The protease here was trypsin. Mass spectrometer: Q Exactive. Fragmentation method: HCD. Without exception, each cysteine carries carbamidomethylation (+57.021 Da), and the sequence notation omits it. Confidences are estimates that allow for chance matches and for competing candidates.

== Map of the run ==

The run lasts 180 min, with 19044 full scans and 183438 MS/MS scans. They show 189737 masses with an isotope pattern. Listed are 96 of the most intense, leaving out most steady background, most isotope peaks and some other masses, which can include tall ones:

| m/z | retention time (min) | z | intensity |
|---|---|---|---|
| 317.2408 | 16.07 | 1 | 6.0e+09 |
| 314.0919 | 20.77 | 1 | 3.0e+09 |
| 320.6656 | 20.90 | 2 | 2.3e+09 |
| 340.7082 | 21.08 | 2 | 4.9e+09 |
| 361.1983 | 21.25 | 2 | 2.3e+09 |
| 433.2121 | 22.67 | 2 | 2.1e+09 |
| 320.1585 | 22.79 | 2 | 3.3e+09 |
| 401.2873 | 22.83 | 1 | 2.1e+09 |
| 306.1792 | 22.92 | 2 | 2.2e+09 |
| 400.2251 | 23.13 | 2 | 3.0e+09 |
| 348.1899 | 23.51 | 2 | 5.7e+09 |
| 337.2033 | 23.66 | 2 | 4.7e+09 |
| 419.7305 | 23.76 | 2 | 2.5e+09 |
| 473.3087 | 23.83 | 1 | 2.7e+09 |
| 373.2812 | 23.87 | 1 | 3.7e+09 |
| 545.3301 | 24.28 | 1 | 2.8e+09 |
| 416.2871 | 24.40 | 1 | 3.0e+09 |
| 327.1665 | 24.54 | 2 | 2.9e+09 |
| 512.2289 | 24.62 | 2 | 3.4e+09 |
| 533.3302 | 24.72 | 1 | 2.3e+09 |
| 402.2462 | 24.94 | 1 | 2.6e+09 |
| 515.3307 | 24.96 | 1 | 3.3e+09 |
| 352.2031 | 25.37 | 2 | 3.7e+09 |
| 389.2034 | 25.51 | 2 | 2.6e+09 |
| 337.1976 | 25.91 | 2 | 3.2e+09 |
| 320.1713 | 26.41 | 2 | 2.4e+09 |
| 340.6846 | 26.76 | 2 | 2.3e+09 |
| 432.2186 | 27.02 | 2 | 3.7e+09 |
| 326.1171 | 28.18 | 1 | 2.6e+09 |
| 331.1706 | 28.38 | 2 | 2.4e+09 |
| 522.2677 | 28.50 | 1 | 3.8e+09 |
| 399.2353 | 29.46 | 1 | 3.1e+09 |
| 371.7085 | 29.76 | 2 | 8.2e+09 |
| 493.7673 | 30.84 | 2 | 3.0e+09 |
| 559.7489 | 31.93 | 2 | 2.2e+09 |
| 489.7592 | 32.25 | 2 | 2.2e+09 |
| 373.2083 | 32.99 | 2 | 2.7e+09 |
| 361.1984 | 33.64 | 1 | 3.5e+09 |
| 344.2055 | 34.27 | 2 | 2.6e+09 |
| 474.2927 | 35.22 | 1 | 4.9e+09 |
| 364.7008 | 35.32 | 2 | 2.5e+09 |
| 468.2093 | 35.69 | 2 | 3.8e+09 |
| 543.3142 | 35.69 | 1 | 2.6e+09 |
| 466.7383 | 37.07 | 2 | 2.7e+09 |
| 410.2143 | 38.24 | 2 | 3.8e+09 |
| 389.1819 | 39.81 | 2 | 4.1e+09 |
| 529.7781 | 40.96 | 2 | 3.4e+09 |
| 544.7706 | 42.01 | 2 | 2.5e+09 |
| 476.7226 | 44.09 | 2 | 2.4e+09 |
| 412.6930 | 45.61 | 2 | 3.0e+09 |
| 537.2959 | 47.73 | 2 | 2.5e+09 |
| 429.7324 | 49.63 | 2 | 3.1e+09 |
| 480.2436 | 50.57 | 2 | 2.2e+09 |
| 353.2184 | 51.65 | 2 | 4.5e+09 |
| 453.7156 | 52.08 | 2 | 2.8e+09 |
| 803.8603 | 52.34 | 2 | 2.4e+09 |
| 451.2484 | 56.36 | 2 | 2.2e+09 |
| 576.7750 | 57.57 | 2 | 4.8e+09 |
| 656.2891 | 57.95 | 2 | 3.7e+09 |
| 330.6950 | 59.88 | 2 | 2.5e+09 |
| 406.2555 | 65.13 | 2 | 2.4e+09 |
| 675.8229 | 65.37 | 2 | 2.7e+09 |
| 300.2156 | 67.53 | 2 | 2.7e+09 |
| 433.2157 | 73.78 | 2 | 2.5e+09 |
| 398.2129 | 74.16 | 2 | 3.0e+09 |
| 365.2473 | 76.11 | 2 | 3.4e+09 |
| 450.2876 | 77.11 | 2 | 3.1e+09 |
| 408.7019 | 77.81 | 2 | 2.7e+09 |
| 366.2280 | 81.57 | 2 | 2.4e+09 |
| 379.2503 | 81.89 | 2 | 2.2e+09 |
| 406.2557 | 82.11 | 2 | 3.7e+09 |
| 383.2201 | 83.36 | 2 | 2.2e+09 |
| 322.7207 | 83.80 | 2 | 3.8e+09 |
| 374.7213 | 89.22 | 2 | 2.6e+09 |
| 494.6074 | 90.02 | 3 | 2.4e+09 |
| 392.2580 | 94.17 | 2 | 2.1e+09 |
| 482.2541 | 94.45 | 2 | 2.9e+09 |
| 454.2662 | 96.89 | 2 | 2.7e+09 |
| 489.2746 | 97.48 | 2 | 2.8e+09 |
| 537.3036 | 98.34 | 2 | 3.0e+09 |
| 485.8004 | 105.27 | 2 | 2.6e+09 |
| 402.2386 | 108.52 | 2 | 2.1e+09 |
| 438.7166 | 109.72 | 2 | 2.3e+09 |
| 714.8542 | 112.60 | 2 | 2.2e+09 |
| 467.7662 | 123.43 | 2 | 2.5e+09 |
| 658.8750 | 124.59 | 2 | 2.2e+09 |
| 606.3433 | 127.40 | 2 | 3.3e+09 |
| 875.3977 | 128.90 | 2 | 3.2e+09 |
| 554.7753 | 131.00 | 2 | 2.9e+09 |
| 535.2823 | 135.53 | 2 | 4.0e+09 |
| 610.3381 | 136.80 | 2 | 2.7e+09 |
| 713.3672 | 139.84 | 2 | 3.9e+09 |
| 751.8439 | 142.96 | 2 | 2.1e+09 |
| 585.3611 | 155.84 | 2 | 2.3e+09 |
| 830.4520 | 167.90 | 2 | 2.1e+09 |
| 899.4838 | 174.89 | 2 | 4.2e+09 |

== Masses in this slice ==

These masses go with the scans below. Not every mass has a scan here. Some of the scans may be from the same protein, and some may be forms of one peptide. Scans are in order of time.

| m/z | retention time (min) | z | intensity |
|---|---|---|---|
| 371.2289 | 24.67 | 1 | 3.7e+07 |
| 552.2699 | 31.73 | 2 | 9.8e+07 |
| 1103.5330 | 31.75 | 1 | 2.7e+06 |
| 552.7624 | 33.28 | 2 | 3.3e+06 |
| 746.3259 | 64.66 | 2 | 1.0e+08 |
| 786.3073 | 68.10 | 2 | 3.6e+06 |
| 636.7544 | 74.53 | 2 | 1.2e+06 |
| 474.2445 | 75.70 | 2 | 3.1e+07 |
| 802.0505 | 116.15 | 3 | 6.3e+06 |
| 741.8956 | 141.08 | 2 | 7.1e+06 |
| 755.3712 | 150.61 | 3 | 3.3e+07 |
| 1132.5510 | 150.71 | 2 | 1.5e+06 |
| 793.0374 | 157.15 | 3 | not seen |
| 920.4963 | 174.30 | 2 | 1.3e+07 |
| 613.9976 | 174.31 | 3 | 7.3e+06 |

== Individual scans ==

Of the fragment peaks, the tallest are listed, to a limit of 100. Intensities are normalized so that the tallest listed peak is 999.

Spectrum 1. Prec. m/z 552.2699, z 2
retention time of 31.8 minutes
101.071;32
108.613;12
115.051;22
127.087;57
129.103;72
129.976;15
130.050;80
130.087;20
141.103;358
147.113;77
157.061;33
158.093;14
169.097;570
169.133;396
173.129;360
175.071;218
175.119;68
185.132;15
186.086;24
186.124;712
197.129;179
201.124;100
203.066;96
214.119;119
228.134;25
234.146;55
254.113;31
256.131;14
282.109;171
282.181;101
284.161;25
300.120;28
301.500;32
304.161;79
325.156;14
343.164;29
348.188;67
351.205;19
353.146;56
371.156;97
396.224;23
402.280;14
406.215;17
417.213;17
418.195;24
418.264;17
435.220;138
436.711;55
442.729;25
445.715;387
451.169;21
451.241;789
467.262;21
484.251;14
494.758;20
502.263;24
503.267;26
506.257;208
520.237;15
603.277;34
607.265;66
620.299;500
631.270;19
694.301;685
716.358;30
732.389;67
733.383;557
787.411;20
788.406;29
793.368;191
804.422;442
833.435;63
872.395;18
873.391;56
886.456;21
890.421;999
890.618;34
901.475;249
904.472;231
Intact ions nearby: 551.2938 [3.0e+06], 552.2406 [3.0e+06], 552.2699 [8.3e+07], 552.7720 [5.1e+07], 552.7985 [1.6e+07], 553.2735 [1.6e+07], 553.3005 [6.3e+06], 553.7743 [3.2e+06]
Sequences that fit:
1. DSPALNASNSK (confident)
Protein: Probable ATP-dependent RNA helicase DDX10 (DDX10, Q5ZJF6)
Fragment assignments: y1 at 147.11, y2 at 234.15, y3 at 348.19, y4 at 435.22, y5 at 506.26, y6 at 620.30, y7 at 733.38, y8 at 804.42, y9 at 901.48, y9++ at 451.24, y10++ at 494.76, b2 at 203.07, b3 at 300.12, b4 at 371.16, y1-H2O at 129.10, y1-NH3 at 130.09, y4-H2O at 417.21, y4-NH3 at 418.20, y6-NH3 at 603.28, y7-NH3 at 716.36, y9-NH3++ at 442.73, b3-H2O at 282.11, b4-H2O at 353.15, a2 at 175.07, a4 at 343.16, internal SPA at 256.13, internal PAL at 282.18, internal PALN at 396.22, internal PALNA at 467.26

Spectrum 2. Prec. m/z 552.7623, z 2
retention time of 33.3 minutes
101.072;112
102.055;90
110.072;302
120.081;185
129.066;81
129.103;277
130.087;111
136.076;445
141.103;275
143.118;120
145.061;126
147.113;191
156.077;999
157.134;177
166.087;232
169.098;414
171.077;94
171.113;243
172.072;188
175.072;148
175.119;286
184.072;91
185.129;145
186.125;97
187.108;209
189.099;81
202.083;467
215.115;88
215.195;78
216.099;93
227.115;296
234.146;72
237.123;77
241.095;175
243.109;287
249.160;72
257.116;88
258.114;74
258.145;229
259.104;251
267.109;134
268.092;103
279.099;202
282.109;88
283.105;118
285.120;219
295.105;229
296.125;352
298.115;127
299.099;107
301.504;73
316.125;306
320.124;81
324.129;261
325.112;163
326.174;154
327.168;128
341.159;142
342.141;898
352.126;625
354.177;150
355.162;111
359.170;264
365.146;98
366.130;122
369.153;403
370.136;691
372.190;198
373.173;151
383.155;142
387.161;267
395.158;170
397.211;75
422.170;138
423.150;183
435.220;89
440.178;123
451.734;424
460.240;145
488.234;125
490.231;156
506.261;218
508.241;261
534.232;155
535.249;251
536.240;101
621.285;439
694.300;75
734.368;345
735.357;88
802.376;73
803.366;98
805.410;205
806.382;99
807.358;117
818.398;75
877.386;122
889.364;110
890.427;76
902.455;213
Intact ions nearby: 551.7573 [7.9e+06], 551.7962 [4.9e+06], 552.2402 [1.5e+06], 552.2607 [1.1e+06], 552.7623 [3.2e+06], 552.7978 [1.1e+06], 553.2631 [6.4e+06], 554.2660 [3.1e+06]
Against scan 1, this peptide measures about 0.98 Da heavier. The peaks in common include that scan's y1, y2, y4 and y5. Moved by the same mass, divided by the ion's charge: scan 1's y6 to 621.29, y7 to 734.37, y8 to 805.41, y9 to 902.46, y9++ to 451.73.
Sequences that fit:
1. DSPALN[Deamidated]ASNSK (probable)
Protein: Probable ATP-dependent RNA helicase DDX10 (DDX10, Q5ZJF6)
Fragment assignments: y1 at 147.11, y2 at 234.15, y4 at 435.22, y5 at 506.26, y6 at 621.29, y7 at 734.37, y8 at 805.41, y9 at 902.46, y9++ at 451.73, y1-H2O at 129.10, y1-NH3 at 130.09, b3-H2O at 282.11, a2 at 175.07

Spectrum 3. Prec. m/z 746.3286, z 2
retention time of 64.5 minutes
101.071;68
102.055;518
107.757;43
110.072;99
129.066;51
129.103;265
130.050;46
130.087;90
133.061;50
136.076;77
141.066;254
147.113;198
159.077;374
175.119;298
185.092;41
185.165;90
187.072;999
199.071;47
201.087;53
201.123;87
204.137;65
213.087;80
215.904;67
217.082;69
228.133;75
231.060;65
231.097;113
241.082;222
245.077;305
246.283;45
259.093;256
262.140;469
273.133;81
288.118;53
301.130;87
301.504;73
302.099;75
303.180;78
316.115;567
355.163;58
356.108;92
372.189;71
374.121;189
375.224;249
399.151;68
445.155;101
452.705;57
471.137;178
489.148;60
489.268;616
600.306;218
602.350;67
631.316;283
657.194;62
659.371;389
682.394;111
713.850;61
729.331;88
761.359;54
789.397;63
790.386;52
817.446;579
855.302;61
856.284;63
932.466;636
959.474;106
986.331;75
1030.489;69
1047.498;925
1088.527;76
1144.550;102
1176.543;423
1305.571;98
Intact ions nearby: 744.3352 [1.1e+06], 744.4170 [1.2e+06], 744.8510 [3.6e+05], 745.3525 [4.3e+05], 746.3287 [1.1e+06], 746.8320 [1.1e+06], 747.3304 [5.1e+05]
Sequences that fit:
1. ADEEDDASGINLDK (confident)
Protein: Probable ATP-dependent RNA helicase DDX10 (DDX10, Q5ZJF6)
Fragment assignments: y1 at 147.11, y2 at 262.14, y3 at 375.22, y4 at 489.27, y5 at 602.35, y6 at 659.37, y8 at 817.45, y9 at 932.47, y10 at 1047.50, y11 at 1176.54, y12 at 1305.57, b2 at 187.07, b3 at 316.12, b4 at 445.16, y1-H2O at 129.10, y1-NH3 at 130.09, b6-H2O at 657.19, a2 at 159.08, a3 at 288.12, internal DE-CO at 217.08, internal IN at 228.13, internal DD at 231.06, internal EE-CO at 231.10, internal EE-H2O at 241.08, internal DE at 245.08, internal EE at 259.09, internal DDA at 302.10, internal DEE-H2O at 356.11, internal SGIN at 372.19, internal DEE at 374.12, internal DEED at 489.15, immonium E at 102.06

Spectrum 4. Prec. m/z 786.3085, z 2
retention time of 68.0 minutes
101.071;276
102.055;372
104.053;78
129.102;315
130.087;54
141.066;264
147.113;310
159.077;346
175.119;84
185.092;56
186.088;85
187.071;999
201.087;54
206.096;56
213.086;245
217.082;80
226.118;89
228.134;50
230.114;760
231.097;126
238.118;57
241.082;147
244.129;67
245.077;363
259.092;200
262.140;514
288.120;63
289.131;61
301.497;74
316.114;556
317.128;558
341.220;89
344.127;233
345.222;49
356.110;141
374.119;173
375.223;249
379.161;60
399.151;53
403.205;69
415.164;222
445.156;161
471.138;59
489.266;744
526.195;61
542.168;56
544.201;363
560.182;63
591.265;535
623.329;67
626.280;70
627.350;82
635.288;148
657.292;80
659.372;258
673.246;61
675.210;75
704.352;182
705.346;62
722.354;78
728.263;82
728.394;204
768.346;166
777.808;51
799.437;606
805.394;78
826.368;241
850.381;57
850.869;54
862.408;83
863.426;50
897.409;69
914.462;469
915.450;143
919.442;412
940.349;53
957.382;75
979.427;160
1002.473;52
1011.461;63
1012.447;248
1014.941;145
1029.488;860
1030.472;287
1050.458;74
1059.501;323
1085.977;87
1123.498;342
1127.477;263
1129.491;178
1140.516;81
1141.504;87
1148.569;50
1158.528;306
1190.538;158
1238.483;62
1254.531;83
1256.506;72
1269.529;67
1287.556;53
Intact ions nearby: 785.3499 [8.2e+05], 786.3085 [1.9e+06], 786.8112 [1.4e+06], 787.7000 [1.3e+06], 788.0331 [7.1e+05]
Against scan 3, the neutral mass is about 79.96 Da heavier. Shared peaks include that scan's b2, b3, b4, y1, y2, y3, y4 and y6. Shifted by that mass: scan 3's y8 to 897.41, y11 to 1256.51.
Sequences that fit:
1. ADEEDDAS[Phospho]GINLDK (confident)
Protein: Probable ATP-dependent RNA helicase DDX10 (DDX10, Q5ZJF6)
Fragment assignments: y1 at 147.11, y2 at 262.14, y3 at 375.22, y4 at 489.27, y6 at 659.37, y7 at 826.37, y8 at 897.41, y11 at 1256.51, b2 at 187.07, b3 at 316.11, b4 at 445.16, b5 at 560.18, b6 at 675.21, y1-H2O at 129.10, y1-NH3 at 130.09, y2-H2O at 244.13, y7-H3PO4 at 728.39, y8-H3PO4 at 799.44, y9-H3PO4 at 914.46, y10-H3PO4 at 1029.49, y11-H3PO4 at 1158.53, y11-H2O at 1238.48, b5-H2O at 542.17, a2 at 159.08, a3 at 288.12, internal DE-CO at 217.08, internal IN at 228.13, internal EE-CO at 231.10, internal EE-H2O at 241.08, internal DE at 245.08, internal EE at 259.09, internal INL at 341.22, internal DEE-H2O at 356.11, internal DEE at 374.12, immonium E at 102.06

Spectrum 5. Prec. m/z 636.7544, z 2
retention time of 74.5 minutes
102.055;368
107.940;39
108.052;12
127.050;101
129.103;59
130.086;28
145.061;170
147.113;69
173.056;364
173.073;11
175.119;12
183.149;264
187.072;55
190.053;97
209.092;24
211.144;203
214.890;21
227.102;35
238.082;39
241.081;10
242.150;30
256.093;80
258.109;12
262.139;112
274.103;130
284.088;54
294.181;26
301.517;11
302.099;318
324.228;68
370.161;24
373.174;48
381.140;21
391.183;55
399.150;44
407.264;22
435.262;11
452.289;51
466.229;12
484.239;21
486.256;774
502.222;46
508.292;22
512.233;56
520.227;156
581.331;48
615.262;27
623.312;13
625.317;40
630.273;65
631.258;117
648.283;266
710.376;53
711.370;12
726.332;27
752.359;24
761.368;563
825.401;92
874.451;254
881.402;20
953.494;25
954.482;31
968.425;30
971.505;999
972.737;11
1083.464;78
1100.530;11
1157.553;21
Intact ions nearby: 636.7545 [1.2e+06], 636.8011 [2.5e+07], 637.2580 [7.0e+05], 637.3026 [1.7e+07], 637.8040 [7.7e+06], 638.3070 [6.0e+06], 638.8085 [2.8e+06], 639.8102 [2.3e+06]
Sequences that fit:
1. [Acetyl]-M[Oxidation]DSEEDSFVR (likely)
Protein: Interferon induced protein 35 (IFI35, A0A8V0ZNC1), if the peptide is right
Fragment assignments: y1 at 175.12, y4 at 508.29, y5 at 623.31, y6 at 752.36, y7 at 881.40, y8 at 968.43, y9 at 1083.46, b1 at 190.05, b2-CH4SO at 241.08, immonium E at 102.06

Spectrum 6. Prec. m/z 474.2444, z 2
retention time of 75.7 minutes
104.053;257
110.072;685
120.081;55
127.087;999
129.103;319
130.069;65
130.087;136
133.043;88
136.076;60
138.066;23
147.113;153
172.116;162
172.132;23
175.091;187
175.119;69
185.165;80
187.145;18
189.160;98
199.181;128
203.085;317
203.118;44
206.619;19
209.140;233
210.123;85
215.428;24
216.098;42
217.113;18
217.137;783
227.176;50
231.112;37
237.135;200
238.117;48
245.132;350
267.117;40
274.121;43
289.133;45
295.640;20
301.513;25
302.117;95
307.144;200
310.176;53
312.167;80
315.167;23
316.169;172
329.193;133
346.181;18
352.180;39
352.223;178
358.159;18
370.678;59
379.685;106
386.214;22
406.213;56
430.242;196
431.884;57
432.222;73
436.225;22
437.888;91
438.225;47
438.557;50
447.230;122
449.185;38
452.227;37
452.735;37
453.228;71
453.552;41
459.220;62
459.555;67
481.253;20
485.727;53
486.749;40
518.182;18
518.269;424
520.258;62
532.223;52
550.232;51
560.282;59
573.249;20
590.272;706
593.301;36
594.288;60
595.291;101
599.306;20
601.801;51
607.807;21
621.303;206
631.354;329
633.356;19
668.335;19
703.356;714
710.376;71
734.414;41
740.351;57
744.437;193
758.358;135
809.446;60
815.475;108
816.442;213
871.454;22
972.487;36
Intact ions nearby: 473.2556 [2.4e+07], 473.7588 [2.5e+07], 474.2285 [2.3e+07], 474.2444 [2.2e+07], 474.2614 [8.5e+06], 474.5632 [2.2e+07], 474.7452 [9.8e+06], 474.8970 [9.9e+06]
Sequences that fit:
1. MLICTPGR (confident)
Protein: Probable ATP-dependent RNA helicase DDX10 (DDX10, Q5ZJF6)
Fragment assignments: y1 at 175.12, y3 at 329.19, y4 at 430.24, y5 at 590.27, y5++ at 295.64, y6 at 703.36, y6++ at 352.18, y7 at 816.44, b2 at 245.13, y3-NH3 at 312.17, y4-H2O++ at 206.62, y5-NH3 at 573.25, a2 at 217.14, immonium M at 104.05, immonium C(cam) at 133.04

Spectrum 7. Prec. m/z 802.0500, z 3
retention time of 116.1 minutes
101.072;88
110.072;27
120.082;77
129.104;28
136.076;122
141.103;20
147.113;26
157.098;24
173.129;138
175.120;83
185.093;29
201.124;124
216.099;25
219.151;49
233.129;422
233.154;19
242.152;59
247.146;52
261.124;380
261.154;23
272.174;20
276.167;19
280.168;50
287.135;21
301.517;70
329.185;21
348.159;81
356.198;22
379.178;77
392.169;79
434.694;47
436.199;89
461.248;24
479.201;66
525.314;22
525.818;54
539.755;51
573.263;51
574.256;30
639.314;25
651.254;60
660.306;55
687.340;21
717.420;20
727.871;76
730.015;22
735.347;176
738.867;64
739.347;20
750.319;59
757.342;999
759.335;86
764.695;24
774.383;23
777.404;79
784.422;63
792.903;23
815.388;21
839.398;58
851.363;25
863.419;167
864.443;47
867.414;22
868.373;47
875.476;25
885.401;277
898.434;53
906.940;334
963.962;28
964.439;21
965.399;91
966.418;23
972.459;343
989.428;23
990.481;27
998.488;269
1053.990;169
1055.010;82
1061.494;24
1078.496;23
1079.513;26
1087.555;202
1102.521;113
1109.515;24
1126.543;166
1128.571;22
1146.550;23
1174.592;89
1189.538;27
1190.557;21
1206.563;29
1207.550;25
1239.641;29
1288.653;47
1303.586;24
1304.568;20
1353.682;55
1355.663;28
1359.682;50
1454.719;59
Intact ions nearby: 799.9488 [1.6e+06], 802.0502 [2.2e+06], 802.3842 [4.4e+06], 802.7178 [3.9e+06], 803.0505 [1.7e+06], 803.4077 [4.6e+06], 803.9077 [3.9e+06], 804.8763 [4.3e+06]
Sequences that fit:
1. ISPYMSGDVTNLQLQPSHCTR (confident)
Protein: Interferon induced protein 35 (IFI35, A0A8V0ZNC1)
Fragment assignments: y1 at 175.12, y2 at 276.17, y3 at 436.20, y4 at 573.26, y4++ at 287.14, y6 at 757.34, y6++ at 379.18, y7 at 885.40, y8 at 998.49, y9 at 1126.54, y10 at 1239.64, y11 at 1353.68, y12 at 1454.72, y12++ at 727.87, y13++ at 777.40, y15++ at 863.42, y16++ at 906.94, y17++ at 972.46, y18++ at 1053.99, y19++ at 1102.52, y19+++ at 735.35, b2 at 201.12, b4 at 461.25, b8 at 851.36, y7-NH3 at 868.37, y7-NH3++ at 434.69, y9-NH3 at 1109.52, y16-NH3++ at 898.43, y17-NH3++ at 963.96, b3-H2O at 280.17, a2 at 173.13, internal SP-CO at 157.10, internal SP at 185.09, internal TN at 216.10, internal PY-CO at 233.13, internal LQ at 242.15, internal PY at 261.12, internal TNL at 329.19, internal SPY at 348.16, internal SPYM at 479.20, immonium Q at 101.07, immonium H at 110.07, immonium Y at 136.08

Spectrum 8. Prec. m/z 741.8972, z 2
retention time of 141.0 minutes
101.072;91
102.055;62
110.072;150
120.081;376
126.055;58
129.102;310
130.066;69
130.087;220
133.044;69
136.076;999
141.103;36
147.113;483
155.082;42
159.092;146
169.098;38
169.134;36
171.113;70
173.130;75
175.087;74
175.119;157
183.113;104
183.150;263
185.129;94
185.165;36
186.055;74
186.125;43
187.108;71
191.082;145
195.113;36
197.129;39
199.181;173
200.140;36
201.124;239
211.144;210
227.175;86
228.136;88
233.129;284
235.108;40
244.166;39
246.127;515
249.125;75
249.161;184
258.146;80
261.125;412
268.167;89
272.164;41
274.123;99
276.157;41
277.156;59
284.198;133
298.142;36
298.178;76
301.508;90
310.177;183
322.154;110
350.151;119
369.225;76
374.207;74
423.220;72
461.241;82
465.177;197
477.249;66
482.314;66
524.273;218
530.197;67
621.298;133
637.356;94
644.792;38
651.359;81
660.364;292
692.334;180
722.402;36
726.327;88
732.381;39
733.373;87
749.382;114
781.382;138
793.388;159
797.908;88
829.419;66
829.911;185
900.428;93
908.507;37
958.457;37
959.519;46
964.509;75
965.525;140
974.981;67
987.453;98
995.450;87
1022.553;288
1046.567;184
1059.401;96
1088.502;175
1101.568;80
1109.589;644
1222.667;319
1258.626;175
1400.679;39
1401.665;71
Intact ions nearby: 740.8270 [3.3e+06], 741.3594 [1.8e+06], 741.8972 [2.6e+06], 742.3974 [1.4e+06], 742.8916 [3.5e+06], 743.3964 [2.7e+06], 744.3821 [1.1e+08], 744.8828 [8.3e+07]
Sequences that fit:
1. YPLSGGSALITFEK (confident)
Protein: Interferon induced protein 35 (IFI35, A0A8V0ZNC1)
Fragment assignments: y1 at 147.11, y2 at 276.16, y3 at 423.22, y4 at 524.27, y5 at 637.36, y8 at 908.51, y9 at 965.53, y10 at 1022.55, y11 at 1109.59, y12 at 1222.67, y13++ at 660.36, b2 at 261.13, b3 at 374.21, b4 at 461.24, b10 at 959.52, y1-H2O at 129.10, y1-NH3 at 130.09, y2-H2O at 258.15, y13-H2O++ at 651.36, a2 at 233.13, precursor-NH3++ at 733.37, internal PLS at 298.18, immonium E at 102.06, immonium F at 120.08, immonium Y at 136.08

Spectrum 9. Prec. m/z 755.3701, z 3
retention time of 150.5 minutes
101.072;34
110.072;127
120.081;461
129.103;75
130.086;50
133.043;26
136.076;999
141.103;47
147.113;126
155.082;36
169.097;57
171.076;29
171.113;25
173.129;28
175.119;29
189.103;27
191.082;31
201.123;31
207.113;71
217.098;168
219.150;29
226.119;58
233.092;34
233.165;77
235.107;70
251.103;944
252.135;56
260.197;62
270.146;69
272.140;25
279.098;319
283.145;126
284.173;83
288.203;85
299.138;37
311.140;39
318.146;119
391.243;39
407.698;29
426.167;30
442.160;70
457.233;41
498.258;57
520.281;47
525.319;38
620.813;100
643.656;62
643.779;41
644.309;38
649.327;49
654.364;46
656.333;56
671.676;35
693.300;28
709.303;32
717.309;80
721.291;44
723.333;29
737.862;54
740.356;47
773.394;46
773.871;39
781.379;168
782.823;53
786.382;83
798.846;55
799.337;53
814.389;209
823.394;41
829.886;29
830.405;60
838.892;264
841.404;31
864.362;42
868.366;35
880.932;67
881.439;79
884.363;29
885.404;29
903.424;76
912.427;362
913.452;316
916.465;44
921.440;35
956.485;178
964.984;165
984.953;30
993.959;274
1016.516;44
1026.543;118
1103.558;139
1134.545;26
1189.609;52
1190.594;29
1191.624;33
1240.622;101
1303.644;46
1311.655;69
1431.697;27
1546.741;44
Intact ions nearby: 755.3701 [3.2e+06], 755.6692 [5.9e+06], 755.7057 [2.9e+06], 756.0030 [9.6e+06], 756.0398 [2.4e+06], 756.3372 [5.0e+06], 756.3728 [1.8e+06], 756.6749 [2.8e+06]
Sequences that fit:
1. FSTPATLDQNYIVCELQHK (confident)
Protein: Probable ATP-dependent RNA helicase DDX10 (DDX10, Q5ZJF6)
Fragment assignments: y1 at 147.11, y2 at 284.17, y4 at 525.32, y5 at 654.36, y6 at 814.39, y6++ at 407.70, y7 at 913.45, y7++ at 457.23, y8 at 1026.54, y9 at 1189.61, y10 at 1303.64, y11 at 1431.70, y12 at 1546.74, y12++ at 773.87, y13++ at 830.41, y14++ at 880.93, y15++ at 916.47, y16++ at 964.98, y16+++ at 643.66, b2 at 235.11, y1-H2O at 129.10, y1-NH3 at 130.09, y16-NH3++ at 956.49, b2-H2O at 217.10, b3-H2O at 318.15, a2 at 207.11, internal PA-CO at 141.10, internal PA at 169.10, internal TPA-H2O at 252.14, internal TPA at 270.15, internal PATLD at 498.26, immonium Q at 101.07, immonium H at 110.07, immonium F at 120.08, immonium C(cam) at 133.04, immonium Y at 136.08, y14++ isotope at 881.44

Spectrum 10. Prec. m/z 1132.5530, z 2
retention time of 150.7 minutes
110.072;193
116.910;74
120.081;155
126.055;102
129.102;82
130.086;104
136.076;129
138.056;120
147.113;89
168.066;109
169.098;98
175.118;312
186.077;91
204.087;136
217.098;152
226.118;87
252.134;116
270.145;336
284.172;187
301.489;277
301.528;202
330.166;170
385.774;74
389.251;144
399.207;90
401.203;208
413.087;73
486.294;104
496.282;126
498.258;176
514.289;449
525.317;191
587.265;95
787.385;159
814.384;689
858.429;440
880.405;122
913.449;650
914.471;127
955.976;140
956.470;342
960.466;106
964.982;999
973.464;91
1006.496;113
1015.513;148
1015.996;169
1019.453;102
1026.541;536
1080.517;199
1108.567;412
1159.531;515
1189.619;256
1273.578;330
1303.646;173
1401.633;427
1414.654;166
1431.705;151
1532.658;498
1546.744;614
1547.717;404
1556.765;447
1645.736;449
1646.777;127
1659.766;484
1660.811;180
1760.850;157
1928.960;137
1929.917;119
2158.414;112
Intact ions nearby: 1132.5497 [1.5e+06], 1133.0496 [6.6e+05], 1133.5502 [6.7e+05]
The same neutral mass as scan 9, at another charge and at about the same time. Shared peaks include scan 9's y6, y7, y8, y9, y10, y11, y12 and y16++.
Sequences that fit:
1. FSTPATLDQNYIVCELQHK (confident)
Protein: Probable ATP-dependent RNA helicase DDX10 (DDX10, Q5ZJF6)
Fragment assignments: y1 at 147.11, y2 at 284.17, y4 at 525.32, y6 at 814.38, y7 at 913.45, y8 at 1026.54, y9 at 1189.62, y10 at 1303.65, y11 at 1431.71, y12 at 1546.74, y14 at 1760.85, y16 at 1928.96, y16++ at 964.98, y17++ at 1015.51, y1-H2O at 129.10, y1-NH3 at 130.09, y16-H2O++ at 955.98, y16-NH3++ at 956.47, y17-H2O++ at 1006.50, b2-H2O at 217.10, internal TPA-H2O at 252.13, internal TPA at 270.15, internal TLD at 330.17, internal ATLD at 401.20, internal PATLD at 498.26, immonium H at 110.07, immonium F at 120.08, immonium Y at 136.08

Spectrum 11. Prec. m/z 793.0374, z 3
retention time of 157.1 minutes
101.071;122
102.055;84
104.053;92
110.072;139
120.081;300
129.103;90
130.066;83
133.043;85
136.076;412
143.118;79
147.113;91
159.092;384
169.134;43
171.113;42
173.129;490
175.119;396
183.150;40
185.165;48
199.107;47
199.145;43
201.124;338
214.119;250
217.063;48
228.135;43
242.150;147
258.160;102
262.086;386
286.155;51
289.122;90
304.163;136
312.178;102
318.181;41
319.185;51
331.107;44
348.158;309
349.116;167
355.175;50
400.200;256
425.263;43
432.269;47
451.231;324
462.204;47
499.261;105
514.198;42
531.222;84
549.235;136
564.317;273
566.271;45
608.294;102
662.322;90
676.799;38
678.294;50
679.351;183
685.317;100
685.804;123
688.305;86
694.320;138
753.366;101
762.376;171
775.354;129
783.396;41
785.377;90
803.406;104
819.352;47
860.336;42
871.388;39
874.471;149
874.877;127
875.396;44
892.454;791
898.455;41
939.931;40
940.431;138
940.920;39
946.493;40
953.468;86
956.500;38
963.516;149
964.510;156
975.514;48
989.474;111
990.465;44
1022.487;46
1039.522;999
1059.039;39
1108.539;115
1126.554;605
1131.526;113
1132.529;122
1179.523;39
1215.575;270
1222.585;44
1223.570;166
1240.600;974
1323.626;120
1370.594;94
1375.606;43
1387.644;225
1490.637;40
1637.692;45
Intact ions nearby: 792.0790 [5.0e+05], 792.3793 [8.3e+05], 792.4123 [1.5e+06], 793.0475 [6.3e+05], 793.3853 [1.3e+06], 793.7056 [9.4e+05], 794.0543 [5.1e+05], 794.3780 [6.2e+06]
Sequences that fit:
1. VNWVIQFDCPEDANTYIHR (probable)
2. VNWVLQFDCPEDANTYIHR (unlikely)
The I/L forms fit the peaks equally well.
Protein: Probable ATP-dependent RNA helicase DDX10 (DDX10, Q5ZJF6)
Fragment assignments for the first candidate: y1 at 175.12, y2 at 312.18, y3 at 425.26, y6 at 803.41, y8 at 989.47, y10 at 1215.58, y10++ at 608.29, y11 at 1375.61, y11++ at 688.31, y12 at 1490.64, y13 at 1637.69, y13++ at 819.35, y15++ at 939.93, b2 at 214.12, b3 at 400.20, b4 at 499.26, y4-NH3++ at 286.16, y14-NH3++ at 874.88, b11-H2O at 1370.59, immonium Q at 101.07, immonium E at 102.06, immonium H at 110.07, immonium F at 120.08, immonium C(cam) at 133.04, immonium Y at 136.08, immonium W at 159.09

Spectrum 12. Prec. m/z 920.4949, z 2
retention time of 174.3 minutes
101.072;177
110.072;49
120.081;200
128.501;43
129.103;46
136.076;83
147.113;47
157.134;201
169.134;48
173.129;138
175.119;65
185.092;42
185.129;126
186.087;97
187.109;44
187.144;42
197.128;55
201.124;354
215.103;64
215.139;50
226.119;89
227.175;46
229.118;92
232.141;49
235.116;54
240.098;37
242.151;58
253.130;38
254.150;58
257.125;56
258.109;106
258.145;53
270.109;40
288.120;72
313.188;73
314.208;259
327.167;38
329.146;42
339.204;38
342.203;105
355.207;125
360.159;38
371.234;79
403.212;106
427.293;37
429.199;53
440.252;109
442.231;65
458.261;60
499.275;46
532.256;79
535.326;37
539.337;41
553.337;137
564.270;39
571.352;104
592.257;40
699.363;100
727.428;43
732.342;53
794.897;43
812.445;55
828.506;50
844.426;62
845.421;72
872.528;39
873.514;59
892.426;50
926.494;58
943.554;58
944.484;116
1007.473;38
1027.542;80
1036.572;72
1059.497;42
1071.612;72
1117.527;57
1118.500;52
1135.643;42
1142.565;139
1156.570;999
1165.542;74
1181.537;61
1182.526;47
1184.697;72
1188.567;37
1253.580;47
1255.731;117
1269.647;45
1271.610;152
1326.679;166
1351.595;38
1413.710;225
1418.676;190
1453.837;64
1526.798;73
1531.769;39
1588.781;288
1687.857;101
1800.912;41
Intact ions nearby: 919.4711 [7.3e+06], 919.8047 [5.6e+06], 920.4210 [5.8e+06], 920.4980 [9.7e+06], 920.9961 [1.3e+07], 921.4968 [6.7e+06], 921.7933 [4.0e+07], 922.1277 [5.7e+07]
Sequences that fit:
1. TVLLSGIPDVLAEEPMR (confident)
Protein: Interferon induced protein 35 (IFI35, A0A8V0ZNC1)
Fragment assignments: y1 at 175.12, y3 at 403.21, y4 at 532.26, y6 at 732.34, y7 at 845.42, y8 at 944.48, y10 at 1156.57, y11 at 1269.65, y12 at 1326.68, y13 at 1413.71, y14 at 1526.80, b2 at 201.12, b3 at 314.21, b4 at 427.29, b6 at 571.35, b6-H2O at 553.34, a2 at 173.13, internal LSG at 258.15

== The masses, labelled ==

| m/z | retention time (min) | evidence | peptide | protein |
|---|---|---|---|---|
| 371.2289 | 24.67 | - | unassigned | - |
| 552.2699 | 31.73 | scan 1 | DSPALNASNSK | DDX10 |
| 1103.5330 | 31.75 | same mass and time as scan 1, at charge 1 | DSPALNASNSK | DDX10 |
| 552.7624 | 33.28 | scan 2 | DSPALN[Deamidated]ASNSK | DDX10 |
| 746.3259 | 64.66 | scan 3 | ADEEDDASGINLDK | DDX10 |
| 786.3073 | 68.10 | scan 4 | ADEEDDAS[Phospho]GINLDK | DDX10 |
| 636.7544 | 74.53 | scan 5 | [Acetyl]-M[Oxidation]DSEEDSFVR (uncertain) | IFI35, if the peptide is right |
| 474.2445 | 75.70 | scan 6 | MLICTPGR | DDX10 |
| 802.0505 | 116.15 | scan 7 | ISPYMSGDVTNLQLQPSHCTR | IFI35 |
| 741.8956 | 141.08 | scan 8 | YPLSGGSALITFEK | IFI35 |
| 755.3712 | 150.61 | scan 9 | FSTPATLDQNYIVCELQHK | DDX10 |
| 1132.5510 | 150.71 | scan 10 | FSTPATLDQNYIVCELQHK | DDX10 |
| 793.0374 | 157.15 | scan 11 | VNWVIQFDCPEDANTYIHR | DDX10 |
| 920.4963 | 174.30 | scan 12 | TVLLSGIPDVLAEEPMR | IFI35 |
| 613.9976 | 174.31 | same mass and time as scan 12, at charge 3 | TVLLSGIPDVLAEEPMR | IFI35 |

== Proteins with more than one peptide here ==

- Scans 1, 2, 3, 4, 6, 9, 10 and 11: 5 peptides of Probable ATP-dependent RNA helicase DDX10 (DDX10, Q5ZJF6). These scans cover residues 197-204, 286-304, 388-406, 653-663 and 711-724 of its 875 residues.
- Scans 7, 8 and 12: 3 peptides of Interferon induced protein 35 (IFI35, A0A8V0ZNC1). These scans cover residues 159-172 and 306-343 of its 383 residues. Scan 5 may belong here too.